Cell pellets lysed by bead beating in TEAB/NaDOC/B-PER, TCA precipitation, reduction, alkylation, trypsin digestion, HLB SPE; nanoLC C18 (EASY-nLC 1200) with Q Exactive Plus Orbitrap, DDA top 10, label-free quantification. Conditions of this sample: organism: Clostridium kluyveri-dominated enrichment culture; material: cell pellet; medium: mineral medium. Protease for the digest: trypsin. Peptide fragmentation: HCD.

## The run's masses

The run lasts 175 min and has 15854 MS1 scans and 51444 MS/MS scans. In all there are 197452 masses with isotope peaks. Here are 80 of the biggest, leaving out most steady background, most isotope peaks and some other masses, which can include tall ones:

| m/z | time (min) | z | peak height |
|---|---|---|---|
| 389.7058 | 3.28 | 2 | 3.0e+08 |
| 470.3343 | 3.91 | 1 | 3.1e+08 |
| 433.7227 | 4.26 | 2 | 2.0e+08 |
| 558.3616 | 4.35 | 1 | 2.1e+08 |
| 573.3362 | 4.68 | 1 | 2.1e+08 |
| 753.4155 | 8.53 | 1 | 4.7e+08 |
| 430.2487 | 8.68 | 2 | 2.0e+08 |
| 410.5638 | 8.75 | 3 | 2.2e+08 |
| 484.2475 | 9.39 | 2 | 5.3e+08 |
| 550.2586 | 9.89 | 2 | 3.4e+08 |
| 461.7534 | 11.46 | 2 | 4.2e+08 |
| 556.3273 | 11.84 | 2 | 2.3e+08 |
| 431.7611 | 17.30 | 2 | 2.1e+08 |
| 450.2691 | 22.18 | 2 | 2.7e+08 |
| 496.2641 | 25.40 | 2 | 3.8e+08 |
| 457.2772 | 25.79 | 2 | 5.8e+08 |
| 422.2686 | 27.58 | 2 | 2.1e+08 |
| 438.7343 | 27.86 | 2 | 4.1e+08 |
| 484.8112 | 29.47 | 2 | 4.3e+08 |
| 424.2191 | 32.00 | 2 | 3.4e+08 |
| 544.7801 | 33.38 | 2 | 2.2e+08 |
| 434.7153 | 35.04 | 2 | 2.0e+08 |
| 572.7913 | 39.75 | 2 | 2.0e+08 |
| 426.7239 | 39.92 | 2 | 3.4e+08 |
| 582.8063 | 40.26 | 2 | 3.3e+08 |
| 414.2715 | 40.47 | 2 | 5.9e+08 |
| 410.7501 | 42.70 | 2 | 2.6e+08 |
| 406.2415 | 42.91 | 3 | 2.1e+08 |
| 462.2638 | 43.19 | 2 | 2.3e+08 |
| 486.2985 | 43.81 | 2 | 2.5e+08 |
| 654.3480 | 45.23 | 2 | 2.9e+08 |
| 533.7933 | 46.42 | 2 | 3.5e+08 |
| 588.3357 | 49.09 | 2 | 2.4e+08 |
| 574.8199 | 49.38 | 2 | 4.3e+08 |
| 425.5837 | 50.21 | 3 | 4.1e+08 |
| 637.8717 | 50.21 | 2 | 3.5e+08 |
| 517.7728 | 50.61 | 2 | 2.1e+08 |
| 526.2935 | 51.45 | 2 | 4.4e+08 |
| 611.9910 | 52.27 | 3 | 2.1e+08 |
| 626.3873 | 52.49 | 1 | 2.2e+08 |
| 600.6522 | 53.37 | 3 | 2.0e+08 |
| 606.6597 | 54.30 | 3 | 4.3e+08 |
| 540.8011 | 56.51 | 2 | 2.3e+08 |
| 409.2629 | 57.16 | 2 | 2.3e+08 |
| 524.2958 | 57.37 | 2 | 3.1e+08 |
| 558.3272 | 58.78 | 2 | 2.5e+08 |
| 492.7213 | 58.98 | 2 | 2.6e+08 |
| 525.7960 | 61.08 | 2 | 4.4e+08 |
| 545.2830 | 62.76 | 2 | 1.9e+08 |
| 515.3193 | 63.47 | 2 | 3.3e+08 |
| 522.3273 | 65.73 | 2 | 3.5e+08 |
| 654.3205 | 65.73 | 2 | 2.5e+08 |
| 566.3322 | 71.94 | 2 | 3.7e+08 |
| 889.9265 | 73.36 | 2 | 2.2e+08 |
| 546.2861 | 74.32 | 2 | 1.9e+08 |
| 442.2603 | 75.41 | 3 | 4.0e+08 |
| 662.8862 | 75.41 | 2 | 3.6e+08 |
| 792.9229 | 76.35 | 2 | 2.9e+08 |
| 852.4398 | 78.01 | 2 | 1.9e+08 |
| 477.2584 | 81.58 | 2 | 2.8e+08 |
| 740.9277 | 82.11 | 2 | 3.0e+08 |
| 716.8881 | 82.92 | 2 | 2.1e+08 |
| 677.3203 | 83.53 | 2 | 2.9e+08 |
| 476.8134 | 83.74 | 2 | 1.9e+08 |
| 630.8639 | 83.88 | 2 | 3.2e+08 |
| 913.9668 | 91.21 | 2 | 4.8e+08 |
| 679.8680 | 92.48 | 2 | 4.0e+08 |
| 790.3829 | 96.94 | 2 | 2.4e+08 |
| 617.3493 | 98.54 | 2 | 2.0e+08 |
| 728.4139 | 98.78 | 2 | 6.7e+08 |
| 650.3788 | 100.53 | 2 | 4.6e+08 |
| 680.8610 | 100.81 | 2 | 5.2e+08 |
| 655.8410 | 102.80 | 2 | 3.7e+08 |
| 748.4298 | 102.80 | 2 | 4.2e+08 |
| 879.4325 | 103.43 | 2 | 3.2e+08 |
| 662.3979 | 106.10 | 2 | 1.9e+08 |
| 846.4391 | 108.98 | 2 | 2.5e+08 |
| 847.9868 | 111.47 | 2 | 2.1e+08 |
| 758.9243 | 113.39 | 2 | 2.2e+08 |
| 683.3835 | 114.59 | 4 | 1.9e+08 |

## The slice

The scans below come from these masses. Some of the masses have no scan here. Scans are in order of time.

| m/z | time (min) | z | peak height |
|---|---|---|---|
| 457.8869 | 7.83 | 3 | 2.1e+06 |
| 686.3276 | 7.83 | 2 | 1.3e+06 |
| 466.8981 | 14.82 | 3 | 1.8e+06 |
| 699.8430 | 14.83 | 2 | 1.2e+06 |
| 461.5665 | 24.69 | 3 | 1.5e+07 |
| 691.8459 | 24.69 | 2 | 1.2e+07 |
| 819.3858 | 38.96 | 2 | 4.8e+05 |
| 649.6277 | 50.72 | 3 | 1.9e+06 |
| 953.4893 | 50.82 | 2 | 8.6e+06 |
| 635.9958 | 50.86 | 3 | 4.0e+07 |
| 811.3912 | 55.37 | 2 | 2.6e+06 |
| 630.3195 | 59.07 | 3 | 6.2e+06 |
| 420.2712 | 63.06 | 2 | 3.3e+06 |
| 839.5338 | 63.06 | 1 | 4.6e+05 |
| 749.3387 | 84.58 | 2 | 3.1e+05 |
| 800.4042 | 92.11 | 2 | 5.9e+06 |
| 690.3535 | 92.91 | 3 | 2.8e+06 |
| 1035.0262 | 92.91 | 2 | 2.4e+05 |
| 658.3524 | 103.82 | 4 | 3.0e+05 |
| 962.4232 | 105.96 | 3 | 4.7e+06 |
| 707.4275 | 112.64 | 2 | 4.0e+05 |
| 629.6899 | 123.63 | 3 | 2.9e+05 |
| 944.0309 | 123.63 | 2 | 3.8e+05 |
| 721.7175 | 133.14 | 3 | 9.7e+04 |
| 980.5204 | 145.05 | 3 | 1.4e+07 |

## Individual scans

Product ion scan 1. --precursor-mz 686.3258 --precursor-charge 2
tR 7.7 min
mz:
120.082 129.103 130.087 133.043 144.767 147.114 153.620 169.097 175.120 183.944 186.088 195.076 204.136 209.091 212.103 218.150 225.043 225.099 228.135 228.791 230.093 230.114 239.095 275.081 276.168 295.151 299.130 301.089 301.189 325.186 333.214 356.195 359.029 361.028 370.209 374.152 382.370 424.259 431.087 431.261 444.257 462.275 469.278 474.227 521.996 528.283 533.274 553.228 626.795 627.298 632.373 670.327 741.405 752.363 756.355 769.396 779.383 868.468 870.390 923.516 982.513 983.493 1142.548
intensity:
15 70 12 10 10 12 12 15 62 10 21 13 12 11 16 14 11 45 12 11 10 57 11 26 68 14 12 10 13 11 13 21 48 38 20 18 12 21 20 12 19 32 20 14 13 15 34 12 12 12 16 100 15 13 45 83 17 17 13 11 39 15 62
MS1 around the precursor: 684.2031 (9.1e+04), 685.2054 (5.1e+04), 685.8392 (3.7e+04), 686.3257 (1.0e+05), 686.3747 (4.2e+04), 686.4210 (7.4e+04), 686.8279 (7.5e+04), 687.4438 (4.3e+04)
Sequences that fit: {"TQC[Carbamidomethyl]NVVHQETR": "near certain"}
Assigned peaks:
ion	m/z
y1	175.120
y2	276.168
y4	533.274
y5	670.327
y6	769.396
y7	868.468
y8	982.513
y9	1142.548
b2	230.114
y6-17	752.363
y10-18^2+	626.795
y10-17^2+	627.298
b2-18	212.103
internal C[Carbamidomethyl]NV	374.152
imm C(cam)	133.043

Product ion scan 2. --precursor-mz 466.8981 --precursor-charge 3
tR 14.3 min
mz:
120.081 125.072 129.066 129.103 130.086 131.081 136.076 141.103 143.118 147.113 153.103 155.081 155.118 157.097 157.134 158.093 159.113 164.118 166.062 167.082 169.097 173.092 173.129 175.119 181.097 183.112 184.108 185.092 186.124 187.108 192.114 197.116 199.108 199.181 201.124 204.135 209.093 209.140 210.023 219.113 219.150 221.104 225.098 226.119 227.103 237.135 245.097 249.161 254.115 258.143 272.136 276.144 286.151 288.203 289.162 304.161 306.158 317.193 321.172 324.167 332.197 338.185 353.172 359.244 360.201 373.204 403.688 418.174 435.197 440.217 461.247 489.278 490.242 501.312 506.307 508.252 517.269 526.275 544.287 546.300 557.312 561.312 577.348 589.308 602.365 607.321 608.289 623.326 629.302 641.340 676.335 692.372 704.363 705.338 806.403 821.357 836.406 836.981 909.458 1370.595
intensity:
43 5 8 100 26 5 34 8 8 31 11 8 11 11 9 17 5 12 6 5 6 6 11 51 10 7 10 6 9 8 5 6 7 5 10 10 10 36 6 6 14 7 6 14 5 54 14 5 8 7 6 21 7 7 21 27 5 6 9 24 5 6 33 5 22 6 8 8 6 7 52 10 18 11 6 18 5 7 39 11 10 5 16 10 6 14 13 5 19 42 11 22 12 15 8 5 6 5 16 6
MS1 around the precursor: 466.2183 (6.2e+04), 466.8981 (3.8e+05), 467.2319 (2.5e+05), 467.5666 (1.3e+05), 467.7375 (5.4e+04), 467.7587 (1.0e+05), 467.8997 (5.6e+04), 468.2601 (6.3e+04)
Sequences that fit: {"HVSPSVSPM[Oxidation]TAGGR": "near certain"}
Assigned peaks:
ion	m/z
y1	175.119
y3	289.162
y4	360.201
y5	461.247
y6	608.289
y7	705.338
y7^2+	353.172
b2	237.135
b3	324.167
b5	508.252
b6	607.321
b6^2+	304.161
y1-17	158.093
y3-17	272.136
y6-64	544.287
y7-64	641.340
y7-64^2+	321.172
b3-18	306.158
b5-18	490.242
b6-18	589.308
a2	209.140

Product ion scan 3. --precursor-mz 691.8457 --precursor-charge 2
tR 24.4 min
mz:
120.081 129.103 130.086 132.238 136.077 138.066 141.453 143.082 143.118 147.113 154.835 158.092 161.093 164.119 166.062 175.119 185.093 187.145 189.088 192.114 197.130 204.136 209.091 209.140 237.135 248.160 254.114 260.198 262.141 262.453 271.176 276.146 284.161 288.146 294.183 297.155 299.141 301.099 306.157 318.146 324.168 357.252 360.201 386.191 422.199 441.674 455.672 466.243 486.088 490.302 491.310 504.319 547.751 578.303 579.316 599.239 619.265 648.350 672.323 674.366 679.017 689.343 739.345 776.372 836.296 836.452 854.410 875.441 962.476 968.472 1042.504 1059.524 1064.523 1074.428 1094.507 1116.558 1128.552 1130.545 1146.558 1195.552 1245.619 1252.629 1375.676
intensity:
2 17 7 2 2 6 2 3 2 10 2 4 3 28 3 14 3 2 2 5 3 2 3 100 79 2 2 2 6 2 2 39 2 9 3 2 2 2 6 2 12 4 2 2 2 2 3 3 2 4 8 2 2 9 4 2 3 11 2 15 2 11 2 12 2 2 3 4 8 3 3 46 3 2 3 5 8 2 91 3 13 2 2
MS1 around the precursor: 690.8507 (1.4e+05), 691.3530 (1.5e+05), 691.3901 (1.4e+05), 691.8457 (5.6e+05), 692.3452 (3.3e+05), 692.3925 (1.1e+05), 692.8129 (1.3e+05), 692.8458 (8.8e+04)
Against scan 2, this peptide measures about 16.00 Da lighter. Recurring here: that scan's b2, b3, y1 and y4. Shifted by that mass: that scan's y7 to 689.343.
Sequences that fit: {"HVSPSVSPMTAGGR": "near certain"}
Assigned peaks:
ion	m/z
y1	175.119
y4	360.201
y7	689.343
y8	776.372
y9	875.441
y10	962.476
y11	1059.524
y12	1146.558
y13	1245.619
b2	237.135
b3	324.168
y1-17	158.092
y11-17	1042.504
y12-18	1128.552
b3-18	306.157
a2	209.140
internal SP	185.093
internal VSP	284.161

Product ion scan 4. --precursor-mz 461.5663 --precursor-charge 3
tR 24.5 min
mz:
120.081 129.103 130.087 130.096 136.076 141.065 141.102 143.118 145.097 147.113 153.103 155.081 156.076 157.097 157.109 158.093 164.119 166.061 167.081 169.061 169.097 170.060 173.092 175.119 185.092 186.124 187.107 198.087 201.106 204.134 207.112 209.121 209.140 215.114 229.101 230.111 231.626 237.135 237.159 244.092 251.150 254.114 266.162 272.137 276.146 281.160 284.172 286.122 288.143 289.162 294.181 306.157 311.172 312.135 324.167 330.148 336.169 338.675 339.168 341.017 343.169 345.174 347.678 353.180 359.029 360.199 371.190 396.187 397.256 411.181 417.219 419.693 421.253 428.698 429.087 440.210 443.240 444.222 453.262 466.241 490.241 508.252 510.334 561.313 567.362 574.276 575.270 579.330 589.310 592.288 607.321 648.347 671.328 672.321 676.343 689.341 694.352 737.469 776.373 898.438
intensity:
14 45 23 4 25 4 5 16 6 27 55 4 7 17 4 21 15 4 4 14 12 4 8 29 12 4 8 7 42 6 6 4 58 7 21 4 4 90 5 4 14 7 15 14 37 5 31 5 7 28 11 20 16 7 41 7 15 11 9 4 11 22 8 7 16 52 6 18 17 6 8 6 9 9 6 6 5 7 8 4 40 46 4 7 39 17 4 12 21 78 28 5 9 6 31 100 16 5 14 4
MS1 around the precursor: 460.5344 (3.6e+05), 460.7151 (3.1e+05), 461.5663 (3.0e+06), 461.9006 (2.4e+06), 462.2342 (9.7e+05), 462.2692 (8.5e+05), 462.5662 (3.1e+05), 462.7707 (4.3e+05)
Same neutral mass as scan 3, in a different charge state and at about the same time. Shared peaks include scan 3's b2, b3, y1, y4, y7 and y8.
Sequences that fit: {"HVSPSVSPMTAGGR": "near certain"}
Assigned peaks:
ion	m/z
y1	175.119
y3	289.162
y4	360.199
y6	592.288
y7	689.341
y7^2+	345.174
y8	776.373
b2	237.135
b3	324.167
b5	508.252
b6	607.321
b7	694.352
b7^2+	347.678
y1-18	157.109
y1-17	158.093
y2-17	215.114
y3-17	272.137
y4-17	343.169
y5-18	443.240
y5-17	444.222
y6-18	574.276
y7-18	671.328
y7-18^2+	336.169
b3-18	306.157
b5-18	490.241
b6-18	589.310
b7-18	676.343
b7-18^2+	338.675
a2	209.140
internal TA-28	145.097
internal TA-18	155.081
internal SP-28	157.097
internal SP-18	167.081
internal VS-18	169.097
internal TA	173.092
internal SP	185.092
internal VS	187.107
internal PM-28	201.106
internal PM	229.101
internal TAG	230.111
internal PMT-18	312.135
internal PMT	330.148
internal VSPS	371.190

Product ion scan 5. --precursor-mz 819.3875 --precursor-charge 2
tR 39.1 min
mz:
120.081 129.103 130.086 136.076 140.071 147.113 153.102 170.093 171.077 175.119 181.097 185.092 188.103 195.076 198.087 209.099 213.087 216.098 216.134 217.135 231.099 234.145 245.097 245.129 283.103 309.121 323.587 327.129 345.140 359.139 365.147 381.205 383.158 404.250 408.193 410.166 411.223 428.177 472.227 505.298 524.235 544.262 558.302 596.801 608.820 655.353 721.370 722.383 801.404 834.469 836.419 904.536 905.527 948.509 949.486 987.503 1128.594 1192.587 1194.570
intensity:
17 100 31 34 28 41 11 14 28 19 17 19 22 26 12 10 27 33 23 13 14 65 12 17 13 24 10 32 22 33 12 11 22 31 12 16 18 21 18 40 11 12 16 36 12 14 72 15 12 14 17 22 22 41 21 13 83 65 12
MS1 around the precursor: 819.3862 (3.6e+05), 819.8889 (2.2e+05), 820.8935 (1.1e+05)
Sequences that fit: {"ETNTPM[Oxidation]NISETGISK": "near certain"}
Assigned peaks:
ion	m/z
y1	147.113
y2	234.145
y4	404.250
y5	505.298
y7	721.370
y9	948.509
y11	1192.587
y11^2+	596.801
b2	231.099
b3	345.140
y1-18	129.103
y1-17	130.086
y2-18	216.134
y11-64	1128.594
b2-18	213.087
b3-18	327.129
b4-18	428.177
internal PM[Oxidation]N	359.139

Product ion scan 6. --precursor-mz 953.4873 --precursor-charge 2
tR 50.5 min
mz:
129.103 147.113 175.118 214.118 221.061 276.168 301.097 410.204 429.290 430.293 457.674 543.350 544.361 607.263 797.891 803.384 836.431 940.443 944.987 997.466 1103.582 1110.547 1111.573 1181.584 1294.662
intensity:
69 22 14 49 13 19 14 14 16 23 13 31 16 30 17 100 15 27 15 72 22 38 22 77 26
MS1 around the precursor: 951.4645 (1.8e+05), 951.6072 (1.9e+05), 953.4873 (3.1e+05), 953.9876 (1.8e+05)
Sequences that fit: {"VNVNGGAIALGHPVGC[Carbamidomethyl]SGAR": "very likely"}
Assigned peaks:
ion	m/z
y1	175.118
y6	607.263
y8	803.384
y9	940.443
y10	997.466
y11	1110.547
y12	1181.584
y13	1294.662
b2	214.118
b12	1103.582
b4-17	410.204
precursor-17^2+	944.987

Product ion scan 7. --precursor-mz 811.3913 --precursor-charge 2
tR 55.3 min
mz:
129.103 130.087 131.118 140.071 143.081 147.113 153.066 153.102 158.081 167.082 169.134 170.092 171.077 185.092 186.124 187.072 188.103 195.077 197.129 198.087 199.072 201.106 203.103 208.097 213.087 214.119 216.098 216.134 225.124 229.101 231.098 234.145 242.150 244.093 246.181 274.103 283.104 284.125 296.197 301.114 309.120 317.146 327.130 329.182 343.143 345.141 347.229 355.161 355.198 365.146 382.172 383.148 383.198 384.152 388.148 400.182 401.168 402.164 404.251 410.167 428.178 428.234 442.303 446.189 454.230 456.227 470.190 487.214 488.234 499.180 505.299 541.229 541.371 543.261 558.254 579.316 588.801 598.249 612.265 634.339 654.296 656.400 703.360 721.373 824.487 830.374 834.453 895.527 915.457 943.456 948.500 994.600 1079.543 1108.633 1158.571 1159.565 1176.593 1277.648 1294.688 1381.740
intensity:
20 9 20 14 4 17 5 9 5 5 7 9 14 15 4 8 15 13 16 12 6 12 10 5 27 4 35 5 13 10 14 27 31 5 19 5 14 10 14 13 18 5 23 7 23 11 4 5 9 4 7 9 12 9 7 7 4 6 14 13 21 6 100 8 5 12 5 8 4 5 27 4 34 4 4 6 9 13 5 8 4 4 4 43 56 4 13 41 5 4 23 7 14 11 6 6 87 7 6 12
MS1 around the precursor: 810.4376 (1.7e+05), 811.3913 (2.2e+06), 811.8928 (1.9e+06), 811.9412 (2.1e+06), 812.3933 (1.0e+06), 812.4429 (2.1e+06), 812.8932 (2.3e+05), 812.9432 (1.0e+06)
Relative to scan 5, the neutral mass is about 15.99 Da lighter. Shared peaks include scan 5's b2, b3, y1, y2, y4, y5, y7 and y9. Shifted by that mass, divided by the ion's charge: scan 5's y11 to 1176.593, y11^2+ to 588.801.
Sequences that fit: {"ETNTPMNISETGISK": "near certain"}
Assigned peaks:
ion	m/z
y1	147.113
y2	234.145
y3	347.229
y4	404.251
y5	505.299
y6	634.339
y7	721.373
y8	834.453
y9	948.500
y10	1079.543
y11	1176.593
y11^2+	588.801
y12	1277.648
b2	231.098
b3	345.141
b4	446.189
y1-18	129.103
y1-17	130.087
y2-18	216.134
y7-18	703.360
y11-17	1159.565
b2-18	213.087
b3-18	327.130
b4-18	428.178
a2	203.103
a3	317.146
internal PMN	343.143
internal PMNI	456.227
internal PMNIS	543.261

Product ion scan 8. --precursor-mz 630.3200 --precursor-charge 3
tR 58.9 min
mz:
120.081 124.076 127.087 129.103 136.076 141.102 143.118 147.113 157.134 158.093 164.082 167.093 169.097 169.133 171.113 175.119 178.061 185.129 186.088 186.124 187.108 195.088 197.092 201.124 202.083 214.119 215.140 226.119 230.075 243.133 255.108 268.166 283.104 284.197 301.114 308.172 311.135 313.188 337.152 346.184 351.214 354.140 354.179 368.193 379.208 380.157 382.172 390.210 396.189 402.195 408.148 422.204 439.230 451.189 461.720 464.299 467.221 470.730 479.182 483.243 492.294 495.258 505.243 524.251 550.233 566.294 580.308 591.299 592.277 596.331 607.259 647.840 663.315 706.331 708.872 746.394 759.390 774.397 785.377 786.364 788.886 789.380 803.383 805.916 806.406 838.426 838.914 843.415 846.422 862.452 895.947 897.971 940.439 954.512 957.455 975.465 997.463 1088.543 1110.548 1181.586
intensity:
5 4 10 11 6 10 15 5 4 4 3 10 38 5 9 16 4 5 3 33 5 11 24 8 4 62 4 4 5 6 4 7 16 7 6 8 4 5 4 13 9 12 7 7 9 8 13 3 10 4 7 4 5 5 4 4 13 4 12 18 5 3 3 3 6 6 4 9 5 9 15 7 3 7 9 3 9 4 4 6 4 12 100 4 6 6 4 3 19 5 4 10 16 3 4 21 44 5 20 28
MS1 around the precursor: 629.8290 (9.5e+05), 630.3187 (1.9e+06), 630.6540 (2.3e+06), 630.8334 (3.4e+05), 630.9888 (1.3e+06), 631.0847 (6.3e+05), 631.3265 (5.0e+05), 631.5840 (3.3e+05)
Compared with scan 6, the neutral mass is about 17.02 Da lighter. The peaks in common include that scan's b2, y1, y6, y8, y9, y10, y11 and y12.
Sequences that fit: {"VNVN[Ammonia-loss]GGAIALGHPVGC[Carbamidomethyl]SGAR": "likely"}
Assigned peaks:
ion	m/z
y1	175.119
y4	390.210
y6	607.259
y7	706.331
y8	803.383
y8^2+	402.195
y9	940.439
y9^2+	470.730
y10	997.463
y11	1110.548
y12	1181.586
y12^2+	591.299
y13^2+	647.840
y17^2+	788.886
y18^2+	838.426
b2	214.119
b3	313.188
b5	467.221
b6	524.251
y1-17	158.093
y8-18	785.377
y8-17	786.364
y9-18^2+	461.720
b2-17	197.092
a2	186.124
a5	439.230
internal LG-28	143.118
internal AI-28	157.134
internal GH-28	167.093
internal LG	171.113
internal AI	185.129
internal GGA	186.088
internal GH	195.088
internal N[Ammonia-loss]GGA	283.104
internal LGH	308.172
internal NVN[Ammonia-loss]	311.135
internal ALGH	379.208

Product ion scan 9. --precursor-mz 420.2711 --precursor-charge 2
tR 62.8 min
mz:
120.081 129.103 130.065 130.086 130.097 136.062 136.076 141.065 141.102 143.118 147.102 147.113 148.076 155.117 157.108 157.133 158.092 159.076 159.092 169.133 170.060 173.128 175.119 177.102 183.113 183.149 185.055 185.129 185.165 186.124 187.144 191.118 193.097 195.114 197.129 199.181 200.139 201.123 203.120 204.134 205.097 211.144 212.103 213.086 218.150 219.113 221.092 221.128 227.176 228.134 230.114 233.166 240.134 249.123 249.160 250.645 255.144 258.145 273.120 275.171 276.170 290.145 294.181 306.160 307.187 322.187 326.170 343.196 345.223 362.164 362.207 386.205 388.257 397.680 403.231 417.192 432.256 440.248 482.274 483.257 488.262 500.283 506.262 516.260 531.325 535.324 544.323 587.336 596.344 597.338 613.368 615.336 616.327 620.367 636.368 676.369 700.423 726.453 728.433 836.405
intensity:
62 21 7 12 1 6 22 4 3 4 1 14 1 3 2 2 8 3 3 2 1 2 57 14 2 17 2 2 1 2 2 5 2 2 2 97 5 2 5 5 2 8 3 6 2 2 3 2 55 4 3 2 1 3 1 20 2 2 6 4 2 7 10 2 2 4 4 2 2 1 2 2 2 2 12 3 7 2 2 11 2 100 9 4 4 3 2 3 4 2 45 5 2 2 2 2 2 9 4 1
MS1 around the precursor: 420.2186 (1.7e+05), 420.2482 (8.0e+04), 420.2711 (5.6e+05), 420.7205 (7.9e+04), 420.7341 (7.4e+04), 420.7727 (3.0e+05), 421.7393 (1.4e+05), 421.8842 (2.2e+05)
Sequences that fit: {"LLLPIDR": "very likely"}
Assigned peaks:
ion	m/z
y1	175.119
y2	290.145
y3	403.231
y4	500.283
y4^2+	250.645
y5	613.368
y5^2+	307.187
y6	726.453
b2	227.176
y1-18	157.108
y1-17	158.092
y2-17	273.120
y3-17	386.205
y4-18	482.274
y4-17	483.257
y5-17	596.344
a2	199.181
internal LP-28	183.149
internal LP	211.144
internal PID	326.170

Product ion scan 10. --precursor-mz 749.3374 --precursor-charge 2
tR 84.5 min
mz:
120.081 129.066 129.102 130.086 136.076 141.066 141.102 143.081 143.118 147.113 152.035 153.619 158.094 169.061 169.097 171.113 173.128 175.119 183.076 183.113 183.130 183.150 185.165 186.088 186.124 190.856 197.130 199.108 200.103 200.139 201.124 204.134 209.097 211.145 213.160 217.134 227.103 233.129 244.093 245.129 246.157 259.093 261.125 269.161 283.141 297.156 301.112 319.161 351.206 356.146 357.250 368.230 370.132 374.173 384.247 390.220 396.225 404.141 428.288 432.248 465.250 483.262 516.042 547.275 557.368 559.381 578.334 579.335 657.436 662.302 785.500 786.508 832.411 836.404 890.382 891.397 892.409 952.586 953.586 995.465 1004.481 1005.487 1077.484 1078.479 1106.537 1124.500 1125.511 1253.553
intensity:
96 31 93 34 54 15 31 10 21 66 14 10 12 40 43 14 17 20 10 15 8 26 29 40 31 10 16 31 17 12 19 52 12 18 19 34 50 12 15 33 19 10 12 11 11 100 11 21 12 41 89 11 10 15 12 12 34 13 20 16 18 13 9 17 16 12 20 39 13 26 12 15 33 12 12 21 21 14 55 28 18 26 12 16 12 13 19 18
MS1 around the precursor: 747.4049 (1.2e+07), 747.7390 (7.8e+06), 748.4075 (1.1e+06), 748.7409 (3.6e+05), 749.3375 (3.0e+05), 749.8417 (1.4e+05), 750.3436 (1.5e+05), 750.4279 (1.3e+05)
Sequences that fit: {"FPEEYGIDDLN[Deamidated]GK": "near certain"}
Assigned peaks:
ion	m/z
y1	147.113
y2	204.134
y3	319.161
y4	432.248
y5	547.275
y6	662.302
y8	832.411
y9	995.465
y10	1124.500
y11	1253.553
b2	245.129
b3	374.173
y1-18	129.102
y1-17	130.086
y2-18	186.124
a2	217.134
internal PEE	356.146
imm F	120.081
imm Y	136.076

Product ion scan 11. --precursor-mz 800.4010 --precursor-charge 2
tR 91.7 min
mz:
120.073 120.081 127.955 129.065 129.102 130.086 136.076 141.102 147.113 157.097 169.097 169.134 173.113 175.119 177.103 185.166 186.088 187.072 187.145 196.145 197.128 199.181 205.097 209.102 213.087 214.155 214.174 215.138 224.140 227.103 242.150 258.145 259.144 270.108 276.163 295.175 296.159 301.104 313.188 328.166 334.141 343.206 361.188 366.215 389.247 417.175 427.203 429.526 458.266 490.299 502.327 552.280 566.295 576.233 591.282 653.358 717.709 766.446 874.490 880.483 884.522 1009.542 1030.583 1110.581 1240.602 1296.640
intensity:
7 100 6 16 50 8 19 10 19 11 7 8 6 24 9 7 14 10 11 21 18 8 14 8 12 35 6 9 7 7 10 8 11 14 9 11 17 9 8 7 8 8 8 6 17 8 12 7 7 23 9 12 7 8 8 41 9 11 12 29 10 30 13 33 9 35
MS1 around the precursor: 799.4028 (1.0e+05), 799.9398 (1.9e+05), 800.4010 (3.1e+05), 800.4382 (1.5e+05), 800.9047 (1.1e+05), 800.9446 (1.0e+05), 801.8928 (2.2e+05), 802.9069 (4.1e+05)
Sequences that fit: {"GVFGETENIYTITR": "near certain"}
Assigned peaks:
ion	m/z
y1	175.119
y2	276.163
y3	389.247
y4	490.299
y5	653.358
y6	766.446
y7	880.483
y8	1009.542
y9	1110.581
y11	1296.640
b2	157.097
b4	361.188
b6	591.282
y2-17	259.144
a2	129.102
internal FG-28	177.103
internal GE	187.072
internal TI-28	187.145
internal TI-18	197.128
internal FG	205.097
internal TI	215.138
internal FGE	334.141
imm F	120.081
imm Y	136.076

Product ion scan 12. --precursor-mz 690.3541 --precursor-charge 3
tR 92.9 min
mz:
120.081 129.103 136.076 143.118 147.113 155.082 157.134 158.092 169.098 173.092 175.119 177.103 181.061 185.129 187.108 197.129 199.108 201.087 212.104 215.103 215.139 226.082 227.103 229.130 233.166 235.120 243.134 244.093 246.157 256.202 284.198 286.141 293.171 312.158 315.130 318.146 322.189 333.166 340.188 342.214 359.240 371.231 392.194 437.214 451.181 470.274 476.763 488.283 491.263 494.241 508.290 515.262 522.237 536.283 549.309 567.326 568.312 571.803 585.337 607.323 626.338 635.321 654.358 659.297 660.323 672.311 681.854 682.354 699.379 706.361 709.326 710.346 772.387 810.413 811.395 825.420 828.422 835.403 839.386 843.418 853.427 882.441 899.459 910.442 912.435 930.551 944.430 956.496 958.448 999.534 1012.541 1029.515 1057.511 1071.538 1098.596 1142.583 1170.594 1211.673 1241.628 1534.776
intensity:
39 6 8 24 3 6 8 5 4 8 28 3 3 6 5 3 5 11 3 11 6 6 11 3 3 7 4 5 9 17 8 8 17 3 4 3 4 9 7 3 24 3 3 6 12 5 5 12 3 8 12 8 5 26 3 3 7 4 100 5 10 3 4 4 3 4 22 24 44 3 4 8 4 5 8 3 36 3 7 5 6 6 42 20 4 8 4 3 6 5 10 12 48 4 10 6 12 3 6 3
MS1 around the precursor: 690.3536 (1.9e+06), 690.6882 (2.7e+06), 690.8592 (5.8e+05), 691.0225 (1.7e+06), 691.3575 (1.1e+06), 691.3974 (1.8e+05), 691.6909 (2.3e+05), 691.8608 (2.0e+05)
Sequences that fit: {"VDAIHPGYGFLAENPELAR": "near certain"}
Assigned peaks:
ion	m/z
y1	175.119
y2	246.157
y3	359.240
y4	488.283
y5	585.337
y5^2+	293.171
y6	699.379
y7	828.422
y8	899.459
y9	1012.541
b2	215.103
b3	286.141
b5	536.283
b8	853.427
b9	910.442
b10	1057.511
b11	1170.594
b12	1241.628
y1-17	158.092
y2-17	229.130
y3-17	342.214
y4-18	470.274
y5-18	567.326
y5-17	568.312
y6-17	682.354
y7-18	810.413
y7-17	811.395
y10-17	1142.583
y13-17^2+	710.346
b8-18	835.403
a2	187.108
a5	508.290
a9	882.441
a10	1029.515
internal PG	155.082
internal AI-28	157.134
internal AE-28	173.092
internal AI	185.129
internal PE-28	199.108
internal AE	201.087
internal NP	212.104
internal EL-28	215.139
internal EN-18	226.082
internal PE	227.103
internal HP	235.120
internal EL	243.134
internal EN	244.093
internal AEN	315.130
internal PGY	318.146
internal AIH	322.189
internal PEL	340.188
internal DAIH	437.214
internal PGYGF	522.237
internal PGYGFL	635.321
imm F	120.081
imm Y	136.076

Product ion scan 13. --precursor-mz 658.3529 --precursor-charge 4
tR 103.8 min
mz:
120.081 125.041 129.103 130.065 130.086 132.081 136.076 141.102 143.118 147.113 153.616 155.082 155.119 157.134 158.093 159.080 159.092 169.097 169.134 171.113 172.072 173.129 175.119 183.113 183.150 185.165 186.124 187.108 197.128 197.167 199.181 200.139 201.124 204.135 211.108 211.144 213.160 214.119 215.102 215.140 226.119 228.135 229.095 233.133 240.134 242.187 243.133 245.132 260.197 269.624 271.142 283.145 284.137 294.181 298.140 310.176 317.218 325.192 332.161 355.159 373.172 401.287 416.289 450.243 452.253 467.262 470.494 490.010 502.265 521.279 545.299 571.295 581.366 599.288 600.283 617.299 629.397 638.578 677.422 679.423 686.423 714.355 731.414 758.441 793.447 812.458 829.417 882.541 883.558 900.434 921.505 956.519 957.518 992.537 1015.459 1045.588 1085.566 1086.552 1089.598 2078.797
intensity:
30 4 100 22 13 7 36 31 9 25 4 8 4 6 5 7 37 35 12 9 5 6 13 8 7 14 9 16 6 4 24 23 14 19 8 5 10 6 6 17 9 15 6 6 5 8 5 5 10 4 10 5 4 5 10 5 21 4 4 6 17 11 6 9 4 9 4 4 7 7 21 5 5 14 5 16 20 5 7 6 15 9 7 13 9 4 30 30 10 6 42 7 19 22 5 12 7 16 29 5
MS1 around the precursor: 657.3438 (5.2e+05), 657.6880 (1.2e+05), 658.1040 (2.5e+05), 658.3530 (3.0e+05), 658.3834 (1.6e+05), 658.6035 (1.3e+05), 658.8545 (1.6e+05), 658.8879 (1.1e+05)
Sequences that fit: {"KLMEDPWNNVDIKYPVGNVVLGK via the M+2 peak": "likely", "KLMEDPWN[Deamidated]NVDIKYPVGNVVLGK via the M+1 peak": "long shot"}
The 1 Da shift has two readings: isotope or deamidation.
Assigned peaks, taking the likeliest candidate:
ion	m/z
y1	147.113
y2	204.135
y3	317.218
y4	416.289
y6	629.397
y7	686.423
y9	882.541
y10	1045.588
b2	242.187
b4	502.265
b5	617.299
b6	714.355
b7	900.434
y1-18	129.103
y1-17	130.086
y2-18	186.124
y2-17	187.108
b5-18	599.288
internal VGN	271.142
internal PVGNV	467.262
imm Y	136.076
imm W	159.092

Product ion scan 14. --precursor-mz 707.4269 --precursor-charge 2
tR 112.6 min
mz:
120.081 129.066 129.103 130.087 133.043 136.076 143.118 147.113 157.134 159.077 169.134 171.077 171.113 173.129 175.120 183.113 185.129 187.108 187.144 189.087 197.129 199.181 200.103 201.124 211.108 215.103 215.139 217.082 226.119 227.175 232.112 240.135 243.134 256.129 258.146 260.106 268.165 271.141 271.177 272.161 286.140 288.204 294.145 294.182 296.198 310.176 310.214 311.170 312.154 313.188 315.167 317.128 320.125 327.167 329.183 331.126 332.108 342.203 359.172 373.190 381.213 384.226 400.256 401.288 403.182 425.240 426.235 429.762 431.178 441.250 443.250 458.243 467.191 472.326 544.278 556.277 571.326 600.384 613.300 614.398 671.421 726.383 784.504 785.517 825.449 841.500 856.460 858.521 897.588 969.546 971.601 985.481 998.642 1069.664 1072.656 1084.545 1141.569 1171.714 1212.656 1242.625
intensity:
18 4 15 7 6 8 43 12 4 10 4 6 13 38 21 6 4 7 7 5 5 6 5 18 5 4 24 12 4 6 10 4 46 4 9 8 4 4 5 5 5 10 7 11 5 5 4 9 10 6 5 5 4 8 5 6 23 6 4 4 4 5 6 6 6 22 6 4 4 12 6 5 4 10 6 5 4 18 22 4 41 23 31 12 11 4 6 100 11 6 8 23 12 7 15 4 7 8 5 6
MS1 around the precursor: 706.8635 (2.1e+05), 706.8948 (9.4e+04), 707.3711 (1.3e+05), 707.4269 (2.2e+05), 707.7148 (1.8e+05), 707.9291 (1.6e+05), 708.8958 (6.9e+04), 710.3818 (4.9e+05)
Sequences that fit: {"IEVTIPFGGVILR": "near certain"}
Assigned peaks:
ion	m/z
y1	175.120
y2	288.204
y3	401.288
y6	614.398
y8	858.521
y8^2+	429.762
y9	971.601
y10	1072.656
y11	1171.714
b2	243.134
b3	342.203
b4	443.250
y2-17	271.177
y8-17	841.500
b4-18	425.240
a2	215.139
internal PFGG	359.172
internal PFGGV	458.243
internal PFGGVI	571.326
imm F	120.081

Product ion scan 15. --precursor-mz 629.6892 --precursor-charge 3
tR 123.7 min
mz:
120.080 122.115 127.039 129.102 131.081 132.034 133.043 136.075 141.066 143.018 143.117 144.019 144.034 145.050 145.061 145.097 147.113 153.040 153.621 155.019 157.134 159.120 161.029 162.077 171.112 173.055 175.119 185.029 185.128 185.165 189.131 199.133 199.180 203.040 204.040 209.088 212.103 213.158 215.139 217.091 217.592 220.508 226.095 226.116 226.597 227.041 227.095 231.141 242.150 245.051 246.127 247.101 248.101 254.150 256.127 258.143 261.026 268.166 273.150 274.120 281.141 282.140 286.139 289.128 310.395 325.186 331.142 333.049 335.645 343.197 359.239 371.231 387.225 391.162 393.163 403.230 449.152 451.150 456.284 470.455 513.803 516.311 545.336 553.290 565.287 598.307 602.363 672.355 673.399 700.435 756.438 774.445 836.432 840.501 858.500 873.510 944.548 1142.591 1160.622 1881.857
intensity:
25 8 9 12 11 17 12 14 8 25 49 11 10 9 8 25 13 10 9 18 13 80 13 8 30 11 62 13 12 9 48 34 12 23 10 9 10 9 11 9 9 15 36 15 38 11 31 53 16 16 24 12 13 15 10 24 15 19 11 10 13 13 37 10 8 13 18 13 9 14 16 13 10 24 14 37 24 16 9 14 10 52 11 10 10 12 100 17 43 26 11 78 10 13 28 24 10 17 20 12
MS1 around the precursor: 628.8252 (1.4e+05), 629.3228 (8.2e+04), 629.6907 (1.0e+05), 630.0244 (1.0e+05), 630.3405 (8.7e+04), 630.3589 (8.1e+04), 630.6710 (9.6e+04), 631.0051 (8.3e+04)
Sequences that fit: {"N[Deamidated]GLITTALGTAVTAGSVALR": "near certain"}
Assigned peaks:
ion	m/z
y1	175.119
y3	359.239
y5	545.336
y6	602.363
y7	673.399
y8	774.445
y9	873.510
y10	944.548
b2	173.055
b3	286.139
b7	672.355
y8-18	756.438
a2	145.061
a3	258.143
internal ALG	242.150
internal TALG	343.197
internal SVAL	371.231
internal ITTA	387.225

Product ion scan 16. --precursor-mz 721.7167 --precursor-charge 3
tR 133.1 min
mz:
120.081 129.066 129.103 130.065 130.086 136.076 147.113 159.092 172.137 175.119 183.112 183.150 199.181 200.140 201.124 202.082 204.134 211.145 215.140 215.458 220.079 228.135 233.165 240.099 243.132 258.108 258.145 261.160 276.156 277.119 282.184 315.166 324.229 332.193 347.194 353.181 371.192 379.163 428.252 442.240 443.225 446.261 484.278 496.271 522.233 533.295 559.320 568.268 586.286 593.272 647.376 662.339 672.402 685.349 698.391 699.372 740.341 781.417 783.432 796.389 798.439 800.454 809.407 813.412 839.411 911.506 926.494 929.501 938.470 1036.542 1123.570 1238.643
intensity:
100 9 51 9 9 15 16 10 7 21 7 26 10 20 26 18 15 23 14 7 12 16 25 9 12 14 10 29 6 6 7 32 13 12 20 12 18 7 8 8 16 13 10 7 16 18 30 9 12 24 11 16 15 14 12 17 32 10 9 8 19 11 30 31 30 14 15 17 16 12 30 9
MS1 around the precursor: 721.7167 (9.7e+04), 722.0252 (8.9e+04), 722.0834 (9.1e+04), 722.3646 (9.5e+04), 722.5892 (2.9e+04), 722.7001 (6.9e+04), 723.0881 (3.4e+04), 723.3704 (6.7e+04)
Sequences that fit: {"DIKNDINIISNLFESVAEK via the M+1 peak": "near certain"}
Assigned peaks:
ion	m/z
y1	147.113
y2	276.156
y3	347.194
y4	446.261
y5	533.295
y6	662.339
y7	809.407
y9	1036.542
y10	1123.570
b5	586.286
b6	699.372
b7	813.412
b8	926.494
y1-18	129.103
y1-17	130.086
y2-18	258.145
y4-18	428.252
b5-18	568.268
b7-17	796.389
a2	201.124
internal ISN	315.166
imm F	120.081

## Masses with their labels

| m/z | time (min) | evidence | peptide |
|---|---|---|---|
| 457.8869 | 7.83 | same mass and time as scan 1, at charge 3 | TQC[Carbamidomethyl]NVVHQETR |
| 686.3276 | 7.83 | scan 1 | TQC[Carbamidomethyl]NVVHQETR |
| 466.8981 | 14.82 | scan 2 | HVSPSVSPM[Oxidation]TAGGR |
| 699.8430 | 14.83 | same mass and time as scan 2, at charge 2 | HVSPSVSPM[Oxidation]TAGGR |
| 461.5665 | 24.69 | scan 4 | HVSPSVSPMTAGGR |
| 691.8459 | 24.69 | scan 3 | HVSPSVSPMTAGGR |
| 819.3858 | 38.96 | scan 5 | ETNTPM[Oxidation]NISETGISK |
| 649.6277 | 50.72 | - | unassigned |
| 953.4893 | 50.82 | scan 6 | VNVNGGAIALGHPVGC[Carbamidomethyl]SGAR |
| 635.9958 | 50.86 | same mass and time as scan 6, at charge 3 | VNVNGGAIALGHPVGC[Carbamidomethyl]SGAR |
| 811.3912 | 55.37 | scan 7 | ETNTPMNISETGISK |
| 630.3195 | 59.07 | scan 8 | VNVN[Ammonia-loss]GGAIALGHPVGC[Carbamidomethyl]SGAR (uncertain) |
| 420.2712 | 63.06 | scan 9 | LLLPIDR |
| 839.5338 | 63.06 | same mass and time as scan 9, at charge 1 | LLLPIDR |
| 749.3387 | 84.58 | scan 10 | FPEEYGIDDLN[Deamidated]GK |
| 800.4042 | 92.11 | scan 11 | GVFGETENIYTITR |
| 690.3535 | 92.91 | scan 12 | VDAIHPGYGFLAENPELAR |
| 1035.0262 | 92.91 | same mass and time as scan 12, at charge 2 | VDAIHPGYGFLAENPELAR |
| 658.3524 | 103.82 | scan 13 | KLMEDPWNNVDIKYPVGNVVLGK via the M+2 peak (uncertain) |
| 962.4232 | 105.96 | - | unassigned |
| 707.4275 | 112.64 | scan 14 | IEVTIPFGGVILR |
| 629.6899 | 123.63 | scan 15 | N[Deamidated]GLITTALGTAVTAGSVALR |
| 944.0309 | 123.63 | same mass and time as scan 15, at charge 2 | N[Deamidated]GLITTALGTAVTAGSVALR |
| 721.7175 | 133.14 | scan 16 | DIKNDINIISNLFESVAEK via the M+1 peak |
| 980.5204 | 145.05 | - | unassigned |